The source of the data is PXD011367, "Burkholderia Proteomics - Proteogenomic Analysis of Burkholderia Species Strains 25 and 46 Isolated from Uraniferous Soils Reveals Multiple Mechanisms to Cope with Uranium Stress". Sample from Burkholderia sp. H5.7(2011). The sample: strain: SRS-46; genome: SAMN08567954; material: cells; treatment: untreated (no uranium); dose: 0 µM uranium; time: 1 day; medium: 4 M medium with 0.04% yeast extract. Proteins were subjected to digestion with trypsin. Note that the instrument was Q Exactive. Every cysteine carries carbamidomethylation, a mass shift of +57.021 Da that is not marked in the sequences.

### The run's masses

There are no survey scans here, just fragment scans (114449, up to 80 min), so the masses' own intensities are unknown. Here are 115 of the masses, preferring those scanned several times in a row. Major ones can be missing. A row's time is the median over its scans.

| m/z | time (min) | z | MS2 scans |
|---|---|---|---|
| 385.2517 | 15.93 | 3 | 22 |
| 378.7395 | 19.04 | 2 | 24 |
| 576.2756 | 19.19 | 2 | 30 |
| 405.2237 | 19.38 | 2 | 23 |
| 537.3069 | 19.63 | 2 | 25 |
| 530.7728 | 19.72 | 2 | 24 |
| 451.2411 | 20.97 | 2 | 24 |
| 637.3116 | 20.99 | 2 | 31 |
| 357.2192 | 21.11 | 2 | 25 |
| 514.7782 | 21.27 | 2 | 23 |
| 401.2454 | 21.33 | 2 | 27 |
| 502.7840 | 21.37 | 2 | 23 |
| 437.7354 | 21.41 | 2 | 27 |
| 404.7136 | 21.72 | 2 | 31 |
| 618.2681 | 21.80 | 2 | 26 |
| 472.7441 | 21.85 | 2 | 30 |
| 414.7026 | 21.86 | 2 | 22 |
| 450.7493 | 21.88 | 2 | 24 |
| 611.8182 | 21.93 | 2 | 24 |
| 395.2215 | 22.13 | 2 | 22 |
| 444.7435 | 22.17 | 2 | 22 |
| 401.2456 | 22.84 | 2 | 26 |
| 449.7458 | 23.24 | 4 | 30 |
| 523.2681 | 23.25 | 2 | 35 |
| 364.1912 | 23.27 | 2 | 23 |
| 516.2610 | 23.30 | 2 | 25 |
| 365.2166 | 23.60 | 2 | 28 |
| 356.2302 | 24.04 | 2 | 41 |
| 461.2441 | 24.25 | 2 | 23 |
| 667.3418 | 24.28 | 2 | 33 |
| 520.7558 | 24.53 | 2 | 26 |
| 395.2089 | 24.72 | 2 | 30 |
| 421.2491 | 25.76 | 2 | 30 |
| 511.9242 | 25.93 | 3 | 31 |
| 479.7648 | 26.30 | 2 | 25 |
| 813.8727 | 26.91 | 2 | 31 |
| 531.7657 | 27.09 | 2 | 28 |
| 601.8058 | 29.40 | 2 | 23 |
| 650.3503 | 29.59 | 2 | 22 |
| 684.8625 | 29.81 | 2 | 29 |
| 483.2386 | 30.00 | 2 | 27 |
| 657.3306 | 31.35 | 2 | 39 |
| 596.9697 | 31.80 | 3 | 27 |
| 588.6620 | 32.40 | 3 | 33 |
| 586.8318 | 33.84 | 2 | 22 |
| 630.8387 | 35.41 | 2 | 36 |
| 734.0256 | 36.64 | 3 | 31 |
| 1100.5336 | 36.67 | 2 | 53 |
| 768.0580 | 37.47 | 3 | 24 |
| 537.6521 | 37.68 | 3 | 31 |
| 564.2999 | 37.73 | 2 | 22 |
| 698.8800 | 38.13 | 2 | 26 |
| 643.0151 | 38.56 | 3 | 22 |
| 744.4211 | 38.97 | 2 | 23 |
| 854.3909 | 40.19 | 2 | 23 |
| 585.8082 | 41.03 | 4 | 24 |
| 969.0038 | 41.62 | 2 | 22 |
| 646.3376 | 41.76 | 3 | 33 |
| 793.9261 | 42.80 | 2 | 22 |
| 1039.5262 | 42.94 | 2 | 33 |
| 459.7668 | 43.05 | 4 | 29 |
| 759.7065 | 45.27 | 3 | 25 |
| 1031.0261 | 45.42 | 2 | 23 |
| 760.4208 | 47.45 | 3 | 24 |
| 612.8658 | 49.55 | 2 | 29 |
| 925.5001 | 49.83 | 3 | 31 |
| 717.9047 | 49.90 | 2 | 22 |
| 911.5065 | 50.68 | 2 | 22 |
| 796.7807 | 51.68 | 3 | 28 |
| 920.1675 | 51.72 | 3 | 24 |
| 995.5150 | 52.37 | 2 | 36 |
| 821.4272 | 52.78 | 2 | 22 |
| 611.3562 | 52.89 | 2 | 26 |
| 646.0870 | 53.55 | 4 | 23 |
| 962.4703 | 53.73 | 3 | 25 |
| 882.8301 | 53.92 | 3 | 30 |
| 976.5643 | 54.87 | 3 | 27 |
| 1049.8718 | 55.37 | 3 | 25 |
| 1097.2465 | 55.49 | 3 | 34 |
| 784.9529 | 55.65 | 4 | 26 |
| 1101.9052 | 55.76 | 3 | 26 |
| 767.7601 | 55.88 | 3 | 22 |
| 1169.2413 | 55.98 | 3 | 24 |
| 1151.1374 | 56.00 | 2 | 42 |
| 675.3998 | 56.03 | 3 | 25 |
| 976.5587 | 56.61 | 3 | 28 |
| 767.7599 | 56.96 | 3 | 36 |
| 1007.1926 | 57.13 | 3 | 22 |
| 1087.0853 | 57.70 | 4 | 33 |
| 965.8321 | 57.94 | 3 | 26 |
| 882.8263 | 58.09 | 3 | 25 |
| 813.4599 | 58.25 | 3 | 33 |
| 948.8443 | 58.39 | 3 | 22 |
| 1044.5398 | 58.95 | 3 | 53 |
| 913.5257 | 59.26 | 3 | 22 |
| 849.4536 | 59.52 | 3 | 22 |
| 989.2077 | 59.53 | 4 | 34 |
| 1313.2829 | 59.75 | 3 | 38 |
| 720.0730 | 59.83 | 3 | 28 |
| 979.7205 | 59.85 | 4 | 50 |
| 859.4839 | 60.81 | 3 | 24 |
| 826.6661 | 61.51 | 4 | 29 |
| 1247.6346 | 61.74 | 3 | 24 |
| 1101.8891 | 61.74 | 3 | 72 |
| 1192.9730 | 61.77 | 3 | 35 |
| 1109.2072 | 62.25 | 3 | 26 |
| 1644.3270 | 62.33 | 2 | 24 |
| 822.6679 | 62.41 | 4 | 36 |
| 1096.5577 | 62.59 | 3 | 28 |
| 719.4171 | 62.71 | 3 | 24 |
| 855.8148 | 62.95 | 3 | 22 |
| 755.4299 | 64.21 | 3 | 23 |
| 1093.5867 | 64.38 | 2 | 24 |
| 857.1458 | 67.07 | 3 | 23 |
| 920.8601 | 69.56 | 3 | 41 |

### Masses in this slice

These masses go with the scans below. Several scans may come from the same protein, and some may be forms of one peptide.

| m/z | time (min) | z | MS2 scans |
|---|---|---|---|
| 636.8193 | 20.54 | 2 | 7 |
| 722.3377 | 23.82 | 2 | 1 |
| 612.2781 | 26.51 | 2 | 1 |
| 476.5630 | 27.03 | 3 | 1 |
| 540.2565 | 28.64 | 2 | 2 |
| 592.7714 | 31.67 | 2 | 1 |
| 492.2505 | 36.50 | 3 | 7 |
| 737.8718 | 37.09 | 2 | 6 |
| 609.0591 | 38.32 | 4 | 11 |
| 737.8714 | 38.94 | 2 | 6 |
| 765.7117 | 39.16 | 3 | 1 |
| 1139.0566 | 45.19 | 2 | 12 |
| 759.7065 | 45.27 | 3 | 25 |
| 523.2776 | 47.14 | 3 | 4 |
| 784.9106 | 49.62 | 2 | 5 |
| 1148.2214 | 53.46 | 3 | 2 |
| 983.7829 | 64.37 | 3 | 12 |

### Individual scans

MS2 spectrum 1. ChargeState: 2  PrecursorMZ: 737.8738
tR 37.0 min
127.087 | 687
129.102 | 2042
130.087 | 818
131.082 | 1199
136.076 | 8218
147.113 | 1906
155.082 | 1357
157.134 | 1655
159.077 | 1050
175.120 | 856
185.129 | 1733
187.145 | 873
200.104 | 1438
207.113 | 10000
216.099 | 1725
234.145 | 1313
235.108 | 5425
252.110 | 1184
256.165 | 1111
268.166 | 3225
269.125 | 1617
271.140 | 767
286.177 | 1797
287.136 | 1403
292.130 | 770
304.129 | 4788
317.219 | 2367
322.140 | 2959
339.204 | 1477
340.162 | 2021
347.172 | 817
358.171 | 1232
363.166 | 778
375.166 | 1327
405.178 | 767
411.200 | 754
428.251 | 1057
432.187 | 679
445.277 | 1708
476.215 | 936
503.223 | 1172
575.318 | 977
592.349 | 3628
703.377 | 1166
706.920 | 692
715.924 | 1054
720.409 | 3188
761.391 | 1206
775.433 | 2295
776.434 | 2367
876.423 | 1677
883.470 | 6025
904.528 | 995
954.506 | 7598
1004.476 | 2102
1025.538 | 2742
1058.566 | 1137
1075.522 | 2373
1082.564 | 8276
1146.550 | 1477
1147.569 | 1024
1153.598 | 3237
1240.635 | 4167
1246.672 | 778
Top candidate: AYSAGAAYQFQGLK - 99%
Marked peaks: 129.102 is y(1)-H2O | 130.087 is y(1)-NH3 | 131.082 is int SA-CO | 136.076 is Imm-Y | 147.113 is y(1) | 159.077 is int SA | 200.104 is int AGA | 207.113 is a(2) | 216.099 is int SAG | 235.108 is b(2) | 271.140 is int AGAA | 287.136 is int SAGA | 292.130 is int YQ | 304.129 is b(3)-H2O | 317.219 is y(3) | 322.140 is b(3) | 363.166 is int AYQ | 375.166 is b(4)-H2O | 428.251 is y(4)-NH3 | 432.187 is b(5)-H2O | 445.277 is y(4) | 503.223 is b(6)-H2O | 575.318 is y(5)-NH3 | 592.349 is y(5) | 703.377 is y(6)-NH3 | 720.409 is y(6) | 883.470 is y(7) | 954.506 is y(8) | 1025.538 is y(9) | 1082.564 is y(10) | 1153.598 is y(11) | 1240.635 is y(12)

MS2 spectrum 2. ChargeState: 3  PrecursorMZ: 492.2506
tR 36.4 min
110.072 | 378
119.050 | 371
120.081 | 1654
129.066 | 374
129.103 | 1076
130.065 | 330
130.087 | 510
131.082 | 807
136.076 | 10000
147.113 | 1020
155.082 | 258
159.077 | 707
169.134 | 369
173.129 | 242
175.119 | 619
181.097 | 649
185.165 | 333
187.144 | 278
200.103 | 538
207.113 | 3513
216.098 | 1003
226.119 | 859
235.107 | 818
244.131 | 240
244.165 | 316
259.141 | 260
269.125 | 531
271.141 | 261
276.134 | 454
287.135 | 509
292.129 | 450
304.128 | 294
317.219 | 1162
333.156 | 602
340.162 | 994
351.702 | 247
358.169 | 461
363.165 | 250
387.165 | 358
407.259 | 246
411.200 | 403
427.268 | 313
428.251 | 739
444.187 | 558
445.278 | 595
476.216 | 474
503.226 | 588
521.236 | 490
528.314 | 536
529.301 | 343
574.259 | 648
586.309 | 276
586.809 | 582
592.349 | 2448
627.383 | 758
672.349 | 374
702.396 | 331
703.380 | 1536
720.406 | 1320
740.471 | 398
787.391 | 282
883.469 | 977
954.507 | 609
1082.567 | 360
The same neutral mass as scan 1, in a different charge state. Shared peaks include that scan's y(1), y(3), y(4), y(5), y(6), y(7), y(8) and y(10).
Top candidate: AYSAGAAYQFQGLK - 99%
Marked peaks: 120.081 is Imm-F | 129.066 is int AG | 129.103 is y(1)-H2O | 130.087 is y(1)-NH3 | 131.082 is int SA-CO | 136.076 is Imm-Y | 147.113 is y(1) | 159.077 is int SA | 200.103 is int AGA | 207.113 is a(2) | 216.098 is int SAG | 235.107 is b(2) | 271.141 is int AGAA | 276.134 is int QF | 287.135 is int SAGA | 292.129 is int YQ | 304.128 is b(3)-H2O | 317.219 is y(3) | 333.156 is int FQG | 363.165 is int AYQ | 427.268 is y(4)-H2O | 428.251 is y(4)-NH3 | 445.278 is y(4) | 503.226 is b(6)-H2O | 521.236 is b(6) | 574.259 is b(7)-H2O | 592.349 is y(5) | 703.380 is y(6)-NH3 | 720.406 is y(6) | 883.469 is y(7) | 954.507 is y(8) | 1082.567 is y(10)

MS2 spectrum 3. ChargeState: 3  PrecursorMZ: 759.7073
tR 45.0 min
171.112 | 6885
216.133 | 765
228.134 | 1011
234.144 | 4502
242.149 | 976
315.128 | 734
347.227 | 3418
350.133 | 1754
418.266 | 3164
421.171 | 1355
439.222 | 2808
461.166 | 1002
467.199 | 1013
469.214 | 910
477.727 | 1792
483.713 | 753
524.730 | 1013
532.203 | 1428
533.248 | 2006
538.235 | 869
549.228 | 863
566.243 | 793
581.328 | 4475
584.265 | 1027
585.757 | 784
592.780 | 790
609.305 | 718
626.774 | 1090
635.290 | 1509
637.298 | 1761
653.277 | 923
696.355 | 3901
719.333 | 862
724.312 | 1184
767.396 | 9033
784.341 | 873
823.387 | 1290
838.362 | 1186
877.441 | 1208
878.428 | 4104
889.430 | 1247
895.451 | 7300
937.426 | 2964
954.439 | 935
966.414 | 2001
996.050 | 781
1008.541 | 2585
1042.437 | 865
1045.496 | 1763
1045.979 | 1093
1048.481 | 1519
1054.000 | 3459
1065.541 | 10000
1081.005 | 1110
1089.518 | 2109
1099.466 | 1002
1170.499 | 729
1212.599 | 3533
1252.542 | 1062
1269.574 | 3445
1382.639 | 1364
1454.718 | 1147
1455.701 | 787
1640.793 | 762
Top candidate: QAGDGAHWNQFGLQADYALSK - 90%
Marked peaks: 171.112 is int GL | 216.133 is y(2)-H2O | 234.144 is y(2) | 242.149 is int LQ | 315.128 is int QAD | 347.227 is y(3) | 350.133 is int ADY | 418.266 is y(4) | 421.171 is int ADYA | 439.222 is y(8)-H2O++ | 566.243 is int HWNQ | 581.328 is y(5) | 696.355 is y(6) | 767.396 is y(7) | 877.441 is y(8)-H2O | 878.428 is y(8)-NH3 | 889.430 is y(15)++ | 895.451 is y(8) | 1008.541 is y(9) | 1065.541 is y(10) | 1382.639 is b(13) | 1454.718 is y(13) | 1640.793 is y(14)

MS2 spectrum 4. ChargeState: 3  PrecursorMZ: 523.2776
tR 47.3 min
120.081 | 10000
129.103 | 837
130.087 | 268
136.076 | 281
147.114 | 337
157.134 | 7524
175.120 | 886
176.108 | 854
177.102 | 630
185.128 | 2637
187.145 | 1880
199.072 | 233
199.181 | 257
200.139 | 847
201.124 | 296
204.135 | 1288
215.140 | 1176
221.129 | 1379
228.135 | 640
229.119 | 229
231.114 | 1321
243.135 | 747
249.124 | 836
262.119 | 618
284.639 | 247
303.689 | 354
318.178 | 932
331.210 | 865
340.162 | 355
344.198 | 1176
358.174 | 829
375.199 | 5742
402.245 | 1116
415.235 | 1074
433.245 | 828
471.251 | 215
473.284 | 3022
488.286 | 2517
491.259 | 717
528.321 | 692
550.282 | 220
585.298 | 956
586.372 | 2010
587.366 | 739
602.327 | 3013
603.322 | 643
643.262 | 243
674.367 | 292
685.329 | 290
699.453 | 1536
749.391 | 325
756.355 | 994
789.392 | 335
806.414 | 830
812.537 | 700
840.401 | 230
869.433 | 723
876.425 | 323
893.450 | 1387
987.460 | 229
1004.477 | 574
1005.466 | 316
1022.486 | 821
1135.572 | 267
Top candidate: AIFTLESGFNIGNGK - 99%
Marked peaks: 120.081 is Imm-F | 129.103 is y(1)-H2O | 130.087 is y(1)-NH3 | 147.114 is y(1) | 157.134 is a(2) | 185.128 is b(2) | 187.145 is int TL-CO | 200.139 is int NI-CO | 204.135 is y(2) | 215.140 is int TL | 221.129 is int FT-CO | 228.135 is int NI | 231.114 is int FT-H2O | 243.135 is int LE | 249.124 is int FT | 262.119 is int FN | 318.178 is y(3) | 358.174 is y(4)-NH3 | 375.199 is y(4) | 415.235 is b(4)-H2O | 433.245 is b(4) | 471.251 is y(5)-NH3 | 488.286 is y(5) | 528.321 is b(5)-H2O | 585.298 is y(6)-NH3 | 602.327 is y(6) | 749.391 is y(7) | 789.392 is y(8)-NH3 | 806.414 is y(8) | 876.425 is y(9)-NH3 | 893.450 is y(9) | 1004.477 is y(10)-H2O | 1005.466 is y(10)-NH3 | 1022.486 is y(10) | 1135.572 is y(11)

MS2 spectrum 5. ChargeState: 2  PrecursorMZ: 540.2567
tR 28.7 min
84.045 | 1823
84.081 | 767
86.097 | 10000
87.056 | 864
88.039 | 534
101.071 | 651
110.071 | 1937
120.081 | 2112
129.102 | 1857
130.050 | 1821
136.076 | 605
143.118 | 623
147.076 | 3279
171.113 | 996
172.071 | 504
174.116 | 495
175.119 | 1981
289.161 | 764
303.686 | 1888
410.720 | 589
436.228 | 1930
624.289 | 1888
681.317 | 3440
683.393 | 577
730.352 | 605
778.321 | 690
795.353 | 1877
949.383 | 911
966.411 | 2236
Top candidate: LGNNGGMFNR - 99%
Marked peaks: 86.097 is Imm-L/I | 87.056 is Imm-N | 120.081 is Imm-F | 143.118 is a(2) | 171.113 is b(2) | 172.071 is int GN | 175.119 is y(1) | 289.161 is y(2) | 436.228 is y(3) | 624.289 is y(5) | 681.317 is y(6) | 778.321 is y(7)-NH3 | 795.353 is y(7) | 949.383 is y(9)-NH3 | 966.411 is y(9)

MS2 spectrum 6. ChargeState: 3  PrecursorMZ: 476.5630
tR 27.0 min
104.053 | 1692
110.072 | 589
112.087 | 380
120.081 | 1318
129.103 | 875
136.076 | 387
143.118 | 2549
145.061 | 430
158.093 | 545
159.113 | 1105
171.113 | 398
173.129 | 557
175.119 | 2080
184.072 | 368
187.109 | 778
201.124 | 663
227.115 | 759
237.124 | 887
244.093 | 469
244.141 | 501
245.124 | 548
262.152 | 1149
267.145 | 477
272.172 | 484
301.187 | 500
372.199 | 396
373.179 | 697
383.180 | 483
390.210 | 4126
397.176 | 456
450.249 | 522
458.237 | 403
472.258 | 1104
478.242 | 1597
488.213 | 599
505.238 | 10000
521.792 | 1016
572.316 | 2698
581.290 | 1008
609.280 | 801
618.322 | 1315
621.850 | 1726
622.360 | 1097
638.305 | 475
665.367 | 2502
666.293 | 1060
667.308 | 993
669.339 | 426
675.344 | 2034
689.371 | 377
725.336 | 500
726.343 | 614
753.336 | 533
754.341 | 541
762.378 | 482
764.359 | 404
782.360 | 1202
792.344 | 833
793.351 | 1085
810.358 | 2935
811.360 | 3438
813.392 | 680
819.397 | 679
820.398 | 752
Top candidate: SRFSMGSGIDQSR - 99%
Marked peaks: 104.053 is Imm-M | 112.087 is Imm-R-NH3 | 120.081 is Imm-F | 143.118 is int GI-CO | 145.061 is int GS | 158.093 is y(1)-NH3 | 171.113 is int GI | 175.119 is y(1) | 227.115 is b(2)-NH3 | 244.093 is int DQ | 244.141 is b(2) | 245.124 is y(2)-NH3 | 262.152 is y(2) | 372.199 is y(3)-H2O | 390.210 is y(3) | 450.249 is a(4) | 478.242 is b(4) | 488.213 is y(4)-NH3 | 505.238 is y(4) | 581.290 is a(5) | 609.280 is b(5) | 618.322 is y(5) | 675.344 is y(6) | 753.336 is b(7) | 762.378 is y(7) | 782.360 is a(8) | 792.344 is b(8)-H2O | 810.358 is b(8) | 819.397 is y(8)

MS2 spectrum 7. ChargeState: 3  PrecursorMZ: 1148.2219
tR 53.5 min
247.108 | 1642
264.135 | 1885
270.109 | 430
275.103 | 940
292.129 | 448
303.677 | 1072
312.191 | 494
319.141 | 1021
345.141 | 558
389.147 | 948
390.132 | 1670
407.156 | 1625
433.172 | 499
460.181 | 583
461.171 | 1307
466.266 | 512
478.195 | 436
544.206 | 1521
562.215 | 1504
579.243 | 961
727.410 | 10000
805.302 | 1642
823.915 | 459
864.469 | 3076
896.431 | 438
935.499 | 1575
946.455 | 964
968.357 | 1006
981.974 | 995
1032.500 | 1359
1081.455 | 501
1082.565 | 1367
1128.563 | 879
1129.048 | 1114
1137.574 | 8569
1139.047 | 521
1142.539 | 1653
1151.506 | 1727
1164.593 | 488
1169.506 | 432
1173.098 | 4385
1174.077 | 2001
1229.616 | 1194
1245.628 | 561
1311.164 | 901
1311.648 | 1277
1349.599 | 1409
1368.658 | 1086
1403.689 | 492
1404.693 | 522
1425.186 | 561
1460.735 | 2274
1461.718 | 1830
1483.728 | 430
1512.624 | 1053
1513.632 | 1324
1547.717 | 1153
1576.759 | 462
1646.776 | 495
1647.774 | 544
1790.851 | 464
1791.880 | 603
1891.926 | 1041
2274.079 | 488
Top candidate: QYDATQDYLAPLTATGSWGGTYFAHPLNLDR - 99%
Marked peaks: 264.135 is a(2) | 275.103 is b(2)-NH3 | 292.129 is b(2) | 312.191 is int PLT | 345.141 is int TQD | 389.147 is b(3)-H2O | 390.132 is b(3)-NH3 | 407.156 is b(3) | 460.181 is b(4)-H2O | 461.171 is b(4)-NH3 | 478.195 is b(4) | 562.215 is b(5)-NH3 | 579.243 is b(5) | 727.410 is y(6) | 805.302 is b(7)-NH3 | 823.915 is y(14)++ | 864.469 is y(7) | 935.499 is y(8) | 946.455 is y(17)++ | 968.357 is b(8)-NH3 | 981.974 is y(18)++ | 1032.500 is y(19)++ | 1081.455 is b(9)-NH3 | 1082.565 is y(9) | 1128.563 is y(21)-H2O++ | 1129.048 is y(21)-NH3++ | 1137.574 is y(21)++ | 1142.539 is p-NH3+++ | 1151.506 is b(10)-H2O | 1164.593 is y(22)-NH3++ | 1169.506 is b(10) | 1173.098 is y(22)++ | 1229.616 is y(23)++ | 1245.628 is y(10) | 1311.164 is y(24)++ | 1349.599 is b(25)-H2O++ | 1368.658 is y(25)++ | 1403.689 is y(12) | 1404.693 is y(12) isotope | 1460.735 is y(13) | 1646.776 is y(14) | 1647.774 is y(14) isotope | 1790.851 is y(16) | 1891.926 is y(17)

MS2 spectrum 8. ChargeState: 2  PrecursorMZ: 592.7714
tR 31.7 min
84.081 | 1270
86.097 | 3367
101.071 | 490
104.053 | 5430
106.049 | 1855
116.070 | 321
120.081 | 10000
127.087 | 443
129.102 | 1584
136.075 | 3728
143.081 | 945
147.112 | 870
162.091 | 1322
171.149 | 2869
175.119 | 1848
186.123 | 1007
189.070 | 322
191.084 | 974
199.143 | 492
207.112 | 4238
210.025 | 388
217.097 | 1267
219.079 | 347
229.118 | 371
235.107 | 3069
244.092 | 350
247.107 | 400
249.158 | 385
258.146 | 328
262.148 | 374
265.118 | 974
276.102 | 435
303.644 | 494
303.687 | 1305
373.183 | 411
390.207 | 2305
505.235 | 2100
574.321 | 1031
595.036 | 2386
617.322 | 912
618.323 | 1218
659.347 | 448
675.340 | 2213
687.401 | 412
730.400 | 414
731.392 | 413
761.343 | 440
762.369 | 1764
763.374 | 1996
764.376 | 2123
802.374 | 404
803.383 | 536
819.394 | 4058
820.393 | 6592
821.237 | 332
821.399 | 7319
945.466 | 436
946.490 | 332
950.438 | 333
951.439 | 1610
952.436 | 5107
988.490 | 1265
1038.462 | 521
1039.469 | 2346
Against scan 6, this peptide measures about 243.14 Da lighter. Recurring here: scan 6's y(1), y(2), y(3), y(4), y(5), y(6), y(7) and y(8). Moved by the same mass: scan 6's b(4) to 235.107 (b(2) here).
Top candidate: FSMGSGIDQSR - 99%
Marked peaks: 86.097 is Imm-L/I | 101.071 is Imm-Q | 104.053 is Imm-M | 120.081 is Imm-F | 175.119 is y(1) | 189.070 is int MG | 191.084 is int SM-CO | 207.112 is a(2) | 217.097 is b(2)-H2O | 219.079 is int SM | 229.118 is int ID | 235.107 is b(2) | 244.092 is int DQ | 258.146 is int SGI | 262.148 is y(2) | 276.102 is int SMG | 373.183 is y(3)-NH3 | 390.207 is y(3) | 505.235 is y(4) | 618.323 is y(5) | 675.340 is y(6) | 762.369 is y(7) | 802.374 is y(8)-NH3 | 819.394 is y(8) | 950.438 is y(9)

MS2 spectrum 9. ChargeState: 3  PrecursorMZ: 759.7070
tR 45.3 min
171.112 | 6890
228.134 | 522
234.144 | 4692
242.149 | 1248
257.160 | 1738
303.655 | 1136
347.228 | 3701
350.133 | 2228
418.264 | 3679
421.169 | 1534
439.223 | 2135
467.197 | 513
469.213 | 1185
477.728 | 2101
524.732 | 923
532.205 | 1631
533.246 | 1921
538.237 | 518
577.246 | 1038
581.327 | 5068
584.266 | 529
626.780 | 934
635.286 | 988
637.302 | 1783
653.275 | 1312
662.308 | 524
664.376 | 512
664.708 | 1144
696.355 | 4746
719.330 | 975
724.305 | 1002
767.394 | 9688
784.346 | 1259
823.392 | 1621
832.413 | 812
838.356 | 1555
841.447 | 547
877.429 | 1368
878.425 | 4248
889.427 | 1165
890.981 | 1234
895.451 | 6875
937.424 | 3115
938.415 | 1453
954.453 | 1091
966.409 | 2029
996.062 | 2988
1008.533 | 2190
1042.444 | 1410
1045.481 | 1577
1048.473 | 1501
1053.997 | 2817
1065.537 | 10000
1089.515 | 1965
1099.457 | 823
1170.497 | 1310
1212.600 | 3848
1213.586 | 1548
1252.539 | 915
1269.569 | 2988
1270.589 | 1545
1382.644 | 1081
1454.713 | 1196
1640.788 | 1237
Same precursor as scan 3 and at about the same time. Shared peaks include that scan's y(6), y(7), y(8), y(9), y(10), y(13), y(14) and y(15)++.
Top candidate: QAGDGAHWNQFGLQADYALSK - 90%
Marked peaks: 171.112 is int GL | 234.144 is y(2) | 242.149 is int LQ | 347.228 is y(3) | 350.133 is int ADY | 418.264 is y(4) | 421.169 is int ADYA | 439.223 is y(8)-H2O++ | 581.327 is y(5) | 635.286 is b(12)++ | 696.355 is y(6) | 767.394 is y(7) | 877.429 is y(8)-H2O | 878.425 is y(8)-NH3 | 889.427 is y(15)++ | 895.451 is y(8) | 1008.533 is y(9) | 1065.537 is y(10) | 1382.644 is b(13) | 1454.713 is y(13) | 1640.788 is y(14)

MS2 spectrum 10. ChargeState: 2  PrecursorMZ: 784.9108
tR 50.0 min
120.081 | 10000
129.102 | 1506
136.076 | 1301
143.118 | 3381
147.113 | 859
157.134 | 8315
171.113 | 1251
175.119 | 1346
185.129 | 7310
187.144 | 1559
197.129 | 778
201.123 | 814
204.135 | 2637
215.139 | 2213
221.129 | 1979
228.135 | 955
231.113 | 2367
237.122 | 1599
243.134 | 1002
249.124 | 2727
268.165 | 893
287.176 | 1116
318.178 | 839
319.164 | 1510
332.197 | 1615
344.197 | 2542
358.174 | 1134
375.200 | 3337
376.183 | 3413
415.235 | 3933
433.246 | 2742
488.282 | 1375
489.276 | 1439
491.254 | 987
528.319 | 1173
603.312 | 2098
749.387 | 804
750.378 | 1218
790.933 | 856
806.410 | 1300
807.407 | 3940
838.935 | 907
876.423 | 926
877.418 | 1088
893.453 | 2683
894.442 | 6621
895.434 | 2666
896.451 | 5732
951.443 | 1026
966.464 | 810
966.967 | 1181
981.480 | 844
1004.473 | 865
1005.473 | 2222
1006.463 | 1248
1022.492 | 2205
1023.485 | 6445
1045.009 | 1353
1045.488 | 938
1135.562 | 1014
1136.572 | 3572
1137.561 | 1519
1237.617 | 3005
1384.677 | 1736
Against scan 4, this peptide measures about 1.00 Da heavier. Recurring here: scan 4's b(2), b(4), y(1), y(2), y(3), y(4) and y(5). Shifted by that mass: scan 4's y(6) to 603.312, y(7) to 750.378, y(8) to 807.407, y(9) to 894.442, y(10) to 1023.485.
Top candidate: AIFTLESGFN(+0.98)IGNGK - 75%; or AIFTLESGFNIGN(+0.98)GK - 20%
Marked peaks (top candidate): 120.081 is Imm-F | 129.102 is y(1)-H2O | 143.118 is int IG-CO | 147.113 is y(1) | 157.134 is a(2) | 171.113 is int IG | 185.129 is b(2) | 187.144 is int TL-CO | 197.129 is int TL-H2O | 204.135 is y(2) | 215.139 is int TL | 221.129 is int FT-CO | 231.113 is int FT-H2O | 243.134 is int LE | 249.124 is int FT | 318.178 is y(3) | 332.197 is b(3) | 358.174 is y(4)-NH3 | 375.200 is y(4) | 415.235 is b(4)-H2O | 433.246 is b(4) | 488.282 is y(5) | 491.254 is int FTLE | 528.319 is b(5)-H2O | 603.312 is y(6) | 749.387 is y(14)++ | 750.378 is y(7) | 807.407 is y(8) | 876.423 is y(9)-H2O | 877.418 is y(9)-NH3 | 894.442 is y(9) | 1005.473 is y(10)-H2O | 1006.463 is y(10)-NH3 | 1023.485 is y(10) | 1136.572 is y(11) | 1237.617 is y(12) | 1384.677 is y(13)

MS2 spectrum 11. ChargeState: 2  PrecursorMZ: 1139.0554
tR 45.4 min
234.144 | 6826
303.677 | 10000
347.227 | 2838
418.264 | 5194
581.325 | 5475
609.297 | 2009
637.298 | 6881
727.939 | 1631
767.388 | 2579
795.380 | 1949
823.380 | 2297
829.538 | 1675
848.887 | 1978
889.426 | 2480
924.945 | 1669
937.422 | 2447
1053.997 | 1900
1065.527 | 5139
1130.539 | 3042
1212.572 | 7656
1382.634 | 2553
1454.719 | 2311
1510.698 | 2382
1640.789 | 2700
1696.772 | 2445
Same neutral mass as scan 9, at another charge and at about the same time. Shared peaks include scan 9's y(2), y(3), y(4), y(5), y(7), y(13), y(14) and y(15)++.
Top candidate: QAGDGAHWNQFGLQADYALSK - 90%
Marked peaks: 234.144 is y(2) | 347.227 is y(3) | 418.264 is y(4) | 581.325 is y(5) | 767.388 is y(7) | 848.887 is b(16)++ | 889.426 is y(15)++ | 924.945 is y(16)++ | 1130.539 is p-NH3++ | 1382.634 is b(13) | 1454.719 is y(13) | 1510.698 is b(14) | 1640.789 is y(14) | 1696.772 is b(16)

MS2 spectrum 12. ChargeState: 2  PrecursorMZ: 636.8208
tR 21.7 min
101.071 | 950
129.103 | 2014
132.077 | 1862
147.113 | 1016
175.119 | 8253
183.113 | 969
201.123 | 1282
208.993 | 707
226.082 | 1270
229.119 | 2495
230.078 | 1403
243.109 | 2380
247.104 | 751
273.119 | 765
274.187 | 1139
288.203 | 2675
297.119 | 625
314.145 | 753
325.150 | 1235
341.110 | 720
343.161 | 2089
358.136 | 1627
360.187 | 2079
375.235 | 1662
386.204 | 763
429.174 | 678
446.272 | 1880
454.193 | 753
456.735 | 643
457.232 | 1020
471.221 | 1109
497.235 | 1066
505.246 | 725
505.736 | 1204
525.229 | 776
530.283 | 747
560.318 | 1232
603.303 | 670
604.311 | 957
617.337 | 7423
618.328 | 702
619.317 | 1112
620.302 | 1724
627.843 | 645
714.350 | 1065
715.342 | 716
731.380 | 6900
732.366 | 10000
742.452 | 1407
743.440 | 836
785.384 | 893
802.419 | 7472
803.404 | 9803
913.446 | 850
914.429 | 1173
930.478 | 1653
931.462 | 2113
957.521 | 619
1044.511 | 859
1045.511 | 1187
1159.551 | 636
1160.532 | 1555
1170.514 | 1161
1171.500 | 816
Top candidate: LDNQANGGGSLRA - 99%
Marked peaks: 101.071 is Imm-Q | 201.123 is a(2) | 229.119 is b(2) | 243.109 is int ANG | 314.145 is int NQA | 325.150 is b(3)-H2O | 343.161 is b(3) | 358.136 is int DNQ | 429.174 is int DNQA | 446.272 is y(4) | 454.193 is b(4)-NH3 | 456.735 is y(10)-H2O++ | 457.232 is y(10)-NH3++ | 471.221 is b(4) | 525.229 is b(5)-NH3 | 560.318 is y(6) | 617.337 is y(7) | 714.350 is y(8)-NH3 | 731.380 is y(8) | 785.384 is y(9)-NH3 | 802.419 is y(9) | 913.446 is y(10)-NH3 | 930.478 is y(10) | 1044.511 is y(11) | 1159.551 is y(12)

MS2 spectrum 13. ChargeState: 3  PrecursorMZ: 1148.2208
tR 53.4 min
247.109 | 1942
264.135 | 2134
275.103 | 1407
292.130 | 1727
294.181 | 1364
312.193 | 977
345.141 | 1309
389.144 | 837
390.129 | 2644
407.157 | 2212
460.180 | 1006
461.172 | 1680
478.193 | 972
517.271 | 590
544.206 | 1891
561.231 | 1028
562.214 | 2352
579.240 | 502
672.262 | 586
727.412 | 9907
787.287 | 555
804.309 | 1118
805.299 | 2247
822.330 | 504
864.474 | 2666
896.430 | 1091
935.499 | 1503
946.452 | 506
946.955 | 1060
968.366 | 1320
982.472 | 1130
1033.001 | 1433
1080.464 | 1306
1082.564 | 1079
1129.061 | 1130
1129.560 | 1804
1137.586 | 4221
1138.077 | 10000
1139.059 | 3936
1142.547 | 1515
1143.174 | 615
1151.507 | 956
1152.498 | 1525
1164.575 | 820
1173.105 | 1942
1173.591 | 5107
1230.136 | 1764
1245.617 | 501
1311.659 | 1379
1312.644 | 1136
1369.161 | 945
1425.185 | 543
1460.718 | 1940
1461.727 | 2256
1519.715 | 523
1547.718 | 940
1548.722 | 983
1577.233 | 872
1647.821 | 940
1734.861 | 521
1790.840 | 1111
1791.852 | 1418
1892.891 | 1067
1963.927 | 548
The same precursor as scan 7 and at about the same time. The peaks in common include that scan's y(8), y(9), y(10), y(13), y(16), y(17)++, y(21)++ and y(22)++.
Top candidate: QYDATQDYLAPLTATGSWGGTYFAHPLNLDR - 99%
Marked peaks: 264.135 is a(2) | 275.103 is b(2)-NH3 | 292.130 is b(2) | 294.181 is int PLT-H2O | 312.193 is int PLT | 345.141 is int TQD | 389.144 is b(3)-H2O | 390.129 is b(3)-NH3 | 407.157 is b(3) | 460.180 is b(4)-H2O | 461.172 is b(4)-NH3 | 478.193 is b(4) | 517.271 is y(4) | 561.231 is b(5)-H2O | 562.214 is b(5)-NH3 | 579.240 is b(5) | 727.412 is y(6) | 804.309 is b(7)-H2O | 805.299 is b(7)-NH3 | 822.330 is b(7) | 864.474 is y(7) | 935.499 is y(8) | 946.452 is y(17)++ | 946.955 is y(17)++ isotope | 968.366 is b(8)-NH3 | 1080.464 is b(9)-H2O | 1082.564 is y(9) | 1129.061 is y(21)-NH3++ | 1129.560 is y(21)-NH3++ isotope | 1137.586 is y(21)++ | 1142.547 is p-NH3+++ | 1151.507 is b(10)-H2O | 1152.498 is b(10)-NH3 | 1164.575 is y(22)-NH3++ | 1173.105 is y(22)++ | 1245.617 is y(10) | 1460.718 is y(13) | 1461.727 is y(13) isotope | 1577.233 is b(29)++ | 1790.840 is y(16) | 1791.852 is y(16) isotope

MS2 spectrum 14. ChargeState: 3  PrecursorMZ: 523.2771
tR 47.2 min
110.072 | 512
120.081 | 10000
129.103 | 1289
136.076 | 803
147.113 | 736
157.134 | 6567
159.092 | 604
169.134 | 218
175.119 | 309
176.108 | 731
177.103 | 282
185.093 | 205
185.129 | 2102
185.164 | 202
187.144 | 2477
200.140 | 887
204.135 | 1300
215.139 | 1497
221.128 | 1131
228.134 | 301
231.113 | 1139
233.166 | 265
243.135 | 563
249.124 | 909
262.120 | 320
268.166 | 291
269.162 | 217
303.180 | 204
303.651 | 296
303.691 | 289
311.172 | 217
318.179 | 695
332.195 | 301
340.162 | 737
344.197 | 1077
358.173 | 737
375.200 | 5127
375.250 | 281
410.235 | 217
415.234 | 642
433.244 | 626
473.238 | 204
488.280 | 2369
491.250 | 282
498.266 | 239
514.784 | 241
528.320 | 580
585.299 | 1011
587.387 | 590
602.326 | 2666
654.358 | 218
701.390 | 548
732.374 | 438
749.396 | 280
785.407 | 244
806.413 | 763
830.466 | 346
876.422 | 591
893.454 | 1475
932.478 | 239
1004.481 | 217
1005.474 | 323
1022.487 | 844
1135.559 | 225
The same precursor as scan 4 and at about the same time. Shared peaks include scan 4's y(4), y(5), y(6), y(7), y(8), y(9), y(10) and y(11).
Top candidate: AIFTLESGFNIGNGK - 99%
Marked peaks: 120.081 is Imm-F | 129.103 is y(1)-H2O | 147.113 is y(1) | 157.134 is a(2) | 185.129 is b(2) | 187.144 is int TL-CO | 200.140 is int NI-CO | 204.135 is y(2) | 215.139 is int TL | 221.128 is int FT-CO | 228.134 is int NI | 231.113 is int FT-H2O | 243.135 is int LE | 249.124 is int FT | 262.120 is int FN | 318.179 is y(3) | 332.195 is b(3) | 358.173 is y(4)-NH3 | 375.200 is y(4) | 415.234 is b(4)-H2O | 433.244 is b(4) | 488.280 is y(5) | 491.250 is int FTLE | 528.320 is b(5)-H2O | 585.299 is y(6)-NH3 | 602.326 is y(6) | 732.374 is y(7)-NH3 | 749.396 is y(7) | 806.413 is y(8) | 876.422 is y(9)-NH3 | 893.454 is y(9) | 1004.481 is y(10)-H2O | 1005.474 is y(10)-NH3 | 1022.487 is y(10) | 1135.559 is y(11)

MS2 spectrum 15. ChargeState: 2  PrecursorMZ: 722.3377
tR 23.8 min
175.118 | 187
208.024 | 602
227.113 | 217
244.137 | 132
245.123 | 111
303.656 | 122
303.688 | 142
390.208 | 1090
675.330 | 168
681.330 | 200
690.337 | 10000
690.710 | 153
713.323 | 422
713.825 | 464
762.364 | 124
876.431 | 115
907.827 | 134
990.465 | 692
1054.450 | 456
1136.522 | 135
Relative to scan 6, this peptide measures about 15.99 Da heavier. Shared peaks include that scan's b(2), y(1), y(3), y(6) and y(7).
Top candidate: SRFSM(+15.99)GSGIDQSR - 90%
Marked peaks: 175.118 is y(1) | 227.113 is b(2)-NH3 | 244.137 is b(2) | 245.123 is y(2)-NH3 | 390.208 is y(3) | 675.330 is y(6) | 713.323 is p-H2O++ | 713.825 is p-NH3++ | 762.364 is y(7) | 1054.450 is b(10) | 1136.522 is y(11)-CH4SO

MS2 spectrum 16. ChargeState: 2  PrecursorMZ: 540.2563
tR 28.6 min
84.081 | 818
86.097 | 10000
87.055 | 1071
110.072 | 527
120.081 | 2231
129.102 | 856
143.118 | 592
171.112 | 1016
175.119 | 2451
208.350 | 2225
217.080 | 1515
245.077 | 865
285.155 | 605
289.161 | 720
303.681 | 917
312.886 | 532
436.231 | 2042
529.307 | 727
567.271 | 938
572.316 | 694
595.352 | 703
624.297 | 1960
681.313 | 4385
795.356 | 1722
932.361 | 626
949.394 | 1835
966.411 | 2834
Same precursor as scan 5 and at about the same time. Shared peaks include scan 5's b(2), y(1), y(2), y(3), y(5), y(6), y(7) and y(9).
Top candidate: LGNNGGMFNR - 99%
Marked peaks: 86.097 is Imm-L/I | 87.055 is Imm-N | 120.081 is Imm-F | 143.118 is a(2) | 171.112 is b(2) | 175.119 is y(1) | 285.155 is b(3) | 289.161 is y(2) | 436.231 is y(3) | 567.271 is y(4) | 624.297 is y(5) | 681.313 is y(6) | 795.356 is y(7) | 949.394 is y(9)-NH3 | 966.411 is y(9)

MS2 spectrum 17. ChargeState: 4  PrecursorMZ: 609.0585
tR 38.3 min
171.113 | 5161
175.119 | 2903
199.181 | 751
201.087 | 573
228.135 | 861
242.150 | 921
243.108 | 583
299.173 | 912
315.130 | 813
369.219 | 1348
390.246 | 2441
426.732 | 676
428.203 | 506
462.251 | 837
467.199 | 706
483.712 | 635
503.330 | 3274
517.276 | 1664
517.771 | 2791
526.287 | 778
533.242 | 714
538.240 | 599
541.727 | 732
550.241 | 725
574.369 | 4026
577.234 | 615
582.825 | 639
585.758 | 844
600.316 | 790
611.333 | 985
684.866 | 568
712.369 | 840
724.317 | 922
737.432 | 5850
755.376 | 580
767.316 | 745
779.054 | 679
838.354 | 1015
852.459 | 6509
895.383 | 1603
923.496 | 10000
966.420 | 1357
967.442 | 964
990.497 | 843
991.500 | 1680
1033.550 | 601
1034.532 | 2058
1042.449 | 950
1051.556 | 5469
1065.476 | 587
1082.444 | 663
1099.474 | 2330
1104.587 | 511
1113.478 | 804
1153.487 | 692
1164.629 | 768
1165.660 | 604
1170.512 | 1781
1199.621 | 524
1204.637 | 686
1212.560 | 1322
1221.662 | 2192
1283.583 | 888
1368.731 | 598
Relative to scan 3, this peptide measures about 156.10 Da heavier. Shifted by that mass: scan 3's y(2) to 390.246 (y(3) here), y(3) to 503.330 (y(4) here), y(4) to 574.369 (y(5) here), y(5) to 737.432 (y(6) here), y(6) to 852.459 (y(7) here).
Top candidate: QAGDGAHWNQFGLQADYALSKR - 90%
Marked peaks: 171.113 is int GL | 175.119 is y(1) | 242.150 is int LQ | 243.108 is int NQ | 299.173 is int GLQ | 315.130 is int QAD | 369.219 is y(6)++ | 390.246 is y(3) | 426.732 is y(7)++ | 462.251 is y(8)++ | 503.330 is y(4) | 517.276 is y(9)-H2O++ | 517.771 is y(9)-NH3++ | 574.369 is y(5) | 582.825 is y(10)++ | 611.333 is y(11)++ | 684.866 is y(12)++ | 737.432 is y(6) | 852.459 is y(7) | 923.496 is y(8) | 1033.550 is y(9)-H2O | 1034.532 is y(9)-NH3 | 1051.556 is y(9) | 1164.629 is y(10) | 1204.637 is y(11)-NH3 | 1221.662 is y(11) | 1368.731 is y(12)

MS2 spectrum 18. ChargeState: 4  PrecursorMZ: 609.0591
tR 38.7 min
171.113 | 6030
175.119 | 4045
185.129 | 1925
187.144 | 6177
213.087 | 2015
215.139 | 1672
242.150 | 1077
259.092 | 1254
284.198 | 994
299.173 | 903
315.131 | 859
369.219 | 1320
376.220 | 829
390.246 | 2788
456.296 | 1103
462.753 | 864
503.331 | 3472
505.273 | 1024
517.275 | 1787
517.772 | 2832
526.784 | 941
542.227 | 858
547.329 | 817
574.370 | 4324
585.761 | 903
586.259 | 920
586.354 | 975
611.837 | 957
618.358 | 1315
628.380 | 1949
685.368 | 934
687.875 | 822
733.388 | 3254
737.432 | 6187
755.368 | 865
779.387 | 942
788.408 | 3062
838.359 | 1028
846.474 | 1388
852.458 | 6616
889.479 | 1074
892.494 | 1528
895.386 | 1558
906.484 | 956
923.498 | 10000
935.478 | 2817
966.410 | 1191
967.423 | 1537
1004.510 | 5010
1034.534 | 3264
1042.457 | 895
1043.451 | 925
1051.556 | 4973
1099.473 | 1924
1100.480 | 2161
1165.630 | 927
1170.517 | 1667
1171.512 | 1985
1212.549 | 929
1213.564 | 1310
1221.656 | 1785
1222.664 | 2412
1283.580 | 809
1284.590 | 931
Same precursor as scan 17 and at about the same time. Recurring here: scan 17's y(4), y(5), y(6), y(6)++, y(7), y(8), y(9) and y(11).
Top candidate: QAGDGAHWNQFGLQADYALSKR - 90%
Marked peaks: 171.113 is int GL | 175.119 is y(1) | 185.129 is int AL | 242.150 is int LQ | 299.173 is int GLQ | 315.131 is int QAD | 369.219 is y(6)++ | 390.246 is y(3) | 503.331 is y(4) | 517.275 is y(9)-H2O++ | 517.772 is y(9)-NH3++ | 574.370 is y(5) | 737.432 is y(6) | 852.458 is y(7) | 923.498 is y(8) | 1034.534 is y(9)-NH3 | 1051.556 is y(9) | 1221.656 is y(11) | 1222.664 is y(11) isotope

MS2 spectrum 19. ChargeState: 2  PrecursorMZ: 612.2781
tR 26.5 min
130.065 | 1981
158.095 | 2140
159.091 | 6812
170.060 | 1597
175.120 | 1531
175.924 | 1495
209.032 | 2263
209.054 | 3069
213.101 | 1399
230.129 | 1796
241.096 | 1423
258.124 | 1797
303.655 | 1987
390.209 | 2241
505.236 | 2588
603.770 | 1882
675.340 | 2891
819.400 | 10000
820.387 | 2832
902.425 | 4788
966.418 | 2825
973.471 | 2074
Top candidate: WAM(+15.99)GSGIDQSR - 99%
Marked peaks: 158.095 is y(1)-NH3 | 159.091 is Imm-W | 175.120 is y(1) | 230.129 is a(2) | 258.124 is b(2) | 390.209 is y(3) | 505.236 is y(4) | 603.770 is p-NH3++ | 675.340 is y(6) | 819.400 is y(8) | 966.418 is y(9) | 973.471 is y(10)-CH4SO

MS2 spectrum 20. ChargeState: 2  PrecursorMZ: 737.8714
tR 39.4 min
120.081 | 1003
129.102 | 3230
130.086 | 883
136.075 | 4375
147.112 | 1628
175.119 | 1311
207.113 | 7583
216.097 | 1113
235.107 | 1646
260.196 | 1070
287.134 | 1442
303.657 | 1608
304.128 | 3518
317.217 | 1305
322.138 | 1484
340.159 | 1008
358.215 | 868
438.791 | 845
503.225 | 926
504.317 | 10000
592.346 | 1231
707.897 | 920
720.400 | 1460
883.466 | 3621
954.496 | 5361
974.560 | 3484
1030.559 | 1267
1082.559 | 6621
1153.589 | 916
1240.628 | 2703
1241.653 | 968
The same neutral mass as scan 2, in a different charge state, but 3 min later. Recurring here: scan 2's b(2), y(1), y(3), y(5), y(6), y(7), y(8) and y(10).
Top candidate: AYSAGAAYQFQGLK - 99%
Marked peaks: 120.081 is Imm-F | 129.102 is y(1)-H2O | 130.086 is y(1)-NH3 | 136.075 is Imm-Y | 147.112 is y(1) | 207.113 is a(2) | 216.097 is int SAG | 235.107 is b(2) | 260.196 is y(2) | 287.134 is int SAGA | 304.128 is b(3)-H2O | 317.217 is y(3) | 322.138 is b(3) | 503.225 is b(6)-H2O | 592.346 is y(5) | 720.400 is y(6) | 883.466 is y(7) | 954.496 is y(8) | 1082.559 is y(10) | 1153.589 is y(11) | 1240.628 is y(12)

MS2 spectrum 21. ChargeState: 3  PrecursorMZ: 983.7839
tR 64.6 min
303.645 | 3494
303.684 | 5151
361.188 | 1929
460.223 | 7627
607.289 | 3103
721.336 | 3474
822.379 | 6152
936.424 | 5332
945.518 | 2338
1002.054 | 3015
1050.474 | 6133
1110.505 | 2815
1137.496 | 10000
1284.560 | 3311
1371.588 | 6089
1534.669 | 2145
Top candidate: FTSANYAGLQFGGTYSFSNNTNFGNNR - 90%
Marked peaks: 460.223 is y(4) | 607.289 is y(5) | 721.336 is y(6) | 822.379 is y(7) | 936.424 is y(8) | 1050.474 is y(9) | 1137.496 is y(10) | 1284.560 is y(11) | 1371.588 is y(12) | 1534.669 is y(13)

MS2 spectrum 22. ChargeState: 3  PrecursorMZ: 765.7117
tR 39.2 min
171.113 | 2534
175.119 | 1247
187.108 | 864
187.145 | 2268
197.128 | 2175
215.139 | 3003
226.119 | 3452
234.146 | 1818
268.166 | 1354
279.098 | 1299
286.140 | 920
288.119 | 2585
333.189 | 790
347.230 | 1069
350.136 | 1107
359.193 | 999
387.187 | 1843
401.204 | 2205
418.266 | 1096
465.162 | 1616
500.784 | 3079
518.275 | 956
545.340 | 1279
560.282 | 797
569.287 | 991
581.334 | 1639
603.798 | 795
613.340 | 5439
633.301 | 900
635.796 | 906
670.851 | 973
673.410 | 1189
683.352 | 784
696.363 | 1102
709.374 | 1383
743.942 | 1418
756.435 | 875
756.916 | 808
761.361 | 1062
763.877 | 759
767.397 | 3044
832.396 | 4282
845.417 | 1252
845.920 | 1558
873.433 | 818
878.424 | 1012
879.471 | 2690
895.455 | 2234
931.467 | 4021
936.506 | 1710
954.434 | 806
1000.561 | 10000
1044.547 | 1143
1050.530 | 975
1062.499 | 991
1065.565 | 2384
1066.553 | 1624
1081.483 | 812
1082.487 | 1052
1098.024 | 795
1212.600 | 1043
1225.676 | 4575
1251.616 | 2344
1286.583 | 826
Top candidate: VDGSSAHWNQFGLQADYALSK via the M+1 peak - 90%
Marked peaks: 187.108 is a(2) | 234.146 is y(2) | 347.230 is y(3) | 418.266 is y(4) | 581.334 is y(5) | 670.851 is y(12)++ | 696.363 is y(6) | 767.397 is y(7) | 878.424 is y(8)-NH3 | 895.455 is y(8) | 1065.565 is y(10) | 1098.024 is y(20)++

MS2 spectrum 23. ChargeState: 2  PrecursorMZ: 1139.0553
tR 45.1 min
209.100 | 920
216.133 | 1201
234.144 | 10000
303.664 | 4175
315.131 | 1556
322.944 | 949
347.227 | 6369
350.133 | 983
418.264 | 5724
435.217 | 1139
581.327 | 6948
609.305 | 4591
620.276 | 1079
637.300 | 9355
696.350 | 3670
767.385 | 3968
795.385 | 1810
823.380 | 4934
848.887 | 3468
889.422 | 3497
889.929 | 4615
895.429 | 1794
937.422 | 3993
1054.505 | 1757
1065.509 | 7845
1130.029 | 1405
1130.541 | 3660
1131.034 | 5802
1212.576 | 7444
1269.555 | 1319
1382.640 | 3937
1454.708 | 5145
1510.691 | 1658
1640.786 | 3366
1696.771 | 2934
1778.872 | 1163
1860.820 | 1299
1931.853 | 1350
Same precursor as scan 11 and at about the same time. Shared peaks include that scan's y(2), y(3), y(4), y(5), y(7), y(13), y(14) and y(15)++.
Top candidate: QAGDGAHWNQFGLQADYALSK - 90%
Marked peaks: 209.100 is int AH | 216.133 is y(2)-H2O | 234.144 is y(2) | 315.131 is int QAD | 347.227 is y(3) | 350.133 is int ADY | 418.264 is y(4) | 581.327 is y(5) | 696.350 is y(6) | 767.385 is y(7) | 848.887 is b(16)++ | 889.422 is y(15)++ | 889.929 is y(15)++ isotope | 1130.029 is p-H2O++ | 1130.541 is p-NH3++ | 1131.034 is p-NH3++ isotope | 1269.555 is b(12) | 1382.640 is b(13) | 1454.708 is y(13) | 1510.691 is b(14) | 1640.786 is y(14) | 1696.771 is b(16)

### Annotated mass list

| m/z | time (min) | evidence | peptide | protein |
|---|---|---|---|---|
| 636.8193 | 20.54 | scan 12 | LDNQANGGGSLRA | a variant or close relative of Porin (A0AA40UUW4) |
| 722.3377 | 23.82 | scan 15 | SRFSM(+15.99)GSGIDQSR | Porin (A0AA40UUW4) |
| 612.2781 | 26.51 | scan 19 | WAM(+15.99)GSGIDQSR | a variant or close relative of Porin (A0AA40UUW4) |
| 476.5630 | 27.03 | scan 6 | SRFSMGSGIDQSR | Porin (A0AA40UUW4) |
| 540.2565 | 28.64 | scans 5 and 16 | LGNNGGMFNR | a variant or close relative of Porin (A0AA40UUW4) |
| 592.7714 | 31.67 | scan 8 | FSMGSGIDQSR | Porin (A0AA40UUW4) |
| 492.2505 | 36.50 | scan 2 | AYSAGAAYQFQGLK | a variant or close relative of Porin (A0AA40UUW4) |
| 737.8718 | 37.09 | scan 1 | AYSAGAAYQFQGLK | a variant or close relative of Porin (A0AA40UUW4) |
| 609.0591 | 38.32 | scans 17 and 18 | QAGDGAHWNQFGLQADYALSKR | a variant or close relative of Porin (A0AA40UUW4) |
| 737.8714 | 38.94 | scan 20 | AYSAGAAYQFQGLK | a variant or close relative of Porin (A0AA40UUW4) |
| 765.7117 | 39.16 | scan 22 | VDGSSAHWNQFGLQADYALSK via the M+1 peak | a variant or close relative of Porin (A0AA40UUW4) |
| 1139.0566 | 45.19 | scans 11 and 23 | QAGDGAHWNQFGLQADYALSK | a variant or close relative of Porin (A0AA40UUW4) |
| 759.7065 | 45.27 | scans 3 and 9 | QAGDGAHWNQFGLQADYALSK | a variant or close relative of Porin (A0AA40UUW4) |
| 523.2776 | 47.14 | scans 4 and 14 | AIFTLESGFNIGNGK | Porin (A0AA40UUW4) |
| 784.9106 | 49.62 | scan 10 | AIFTLESGFN(+0.98)IGNGK (site uncertain) | Porin (A0AA40UUW4) |
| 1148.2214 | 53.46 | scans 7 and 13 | QYDATQDYLAPLTATGSWGGTYFAHPLNLDR | a variant or close relative of Porin (A0AA40UUW4) |
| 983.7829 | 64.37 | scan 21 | FTSANYAGLQFGGTYSFSNNTNFGNNR | a variant or close relative of Porin (A0AA40UUW4) |

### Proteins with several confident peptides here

- Scans 1, 2, 3, 4, 5, 6, 7, 8, 9, 10, 11, 12, 13, 14, 15, 16, 17, 18, 19, 20, 21, 22 and 23: 12 peptides of Porin (WK57_31120, A0AA40UUW4, Burkholderia ubonensis) or of its close relatives.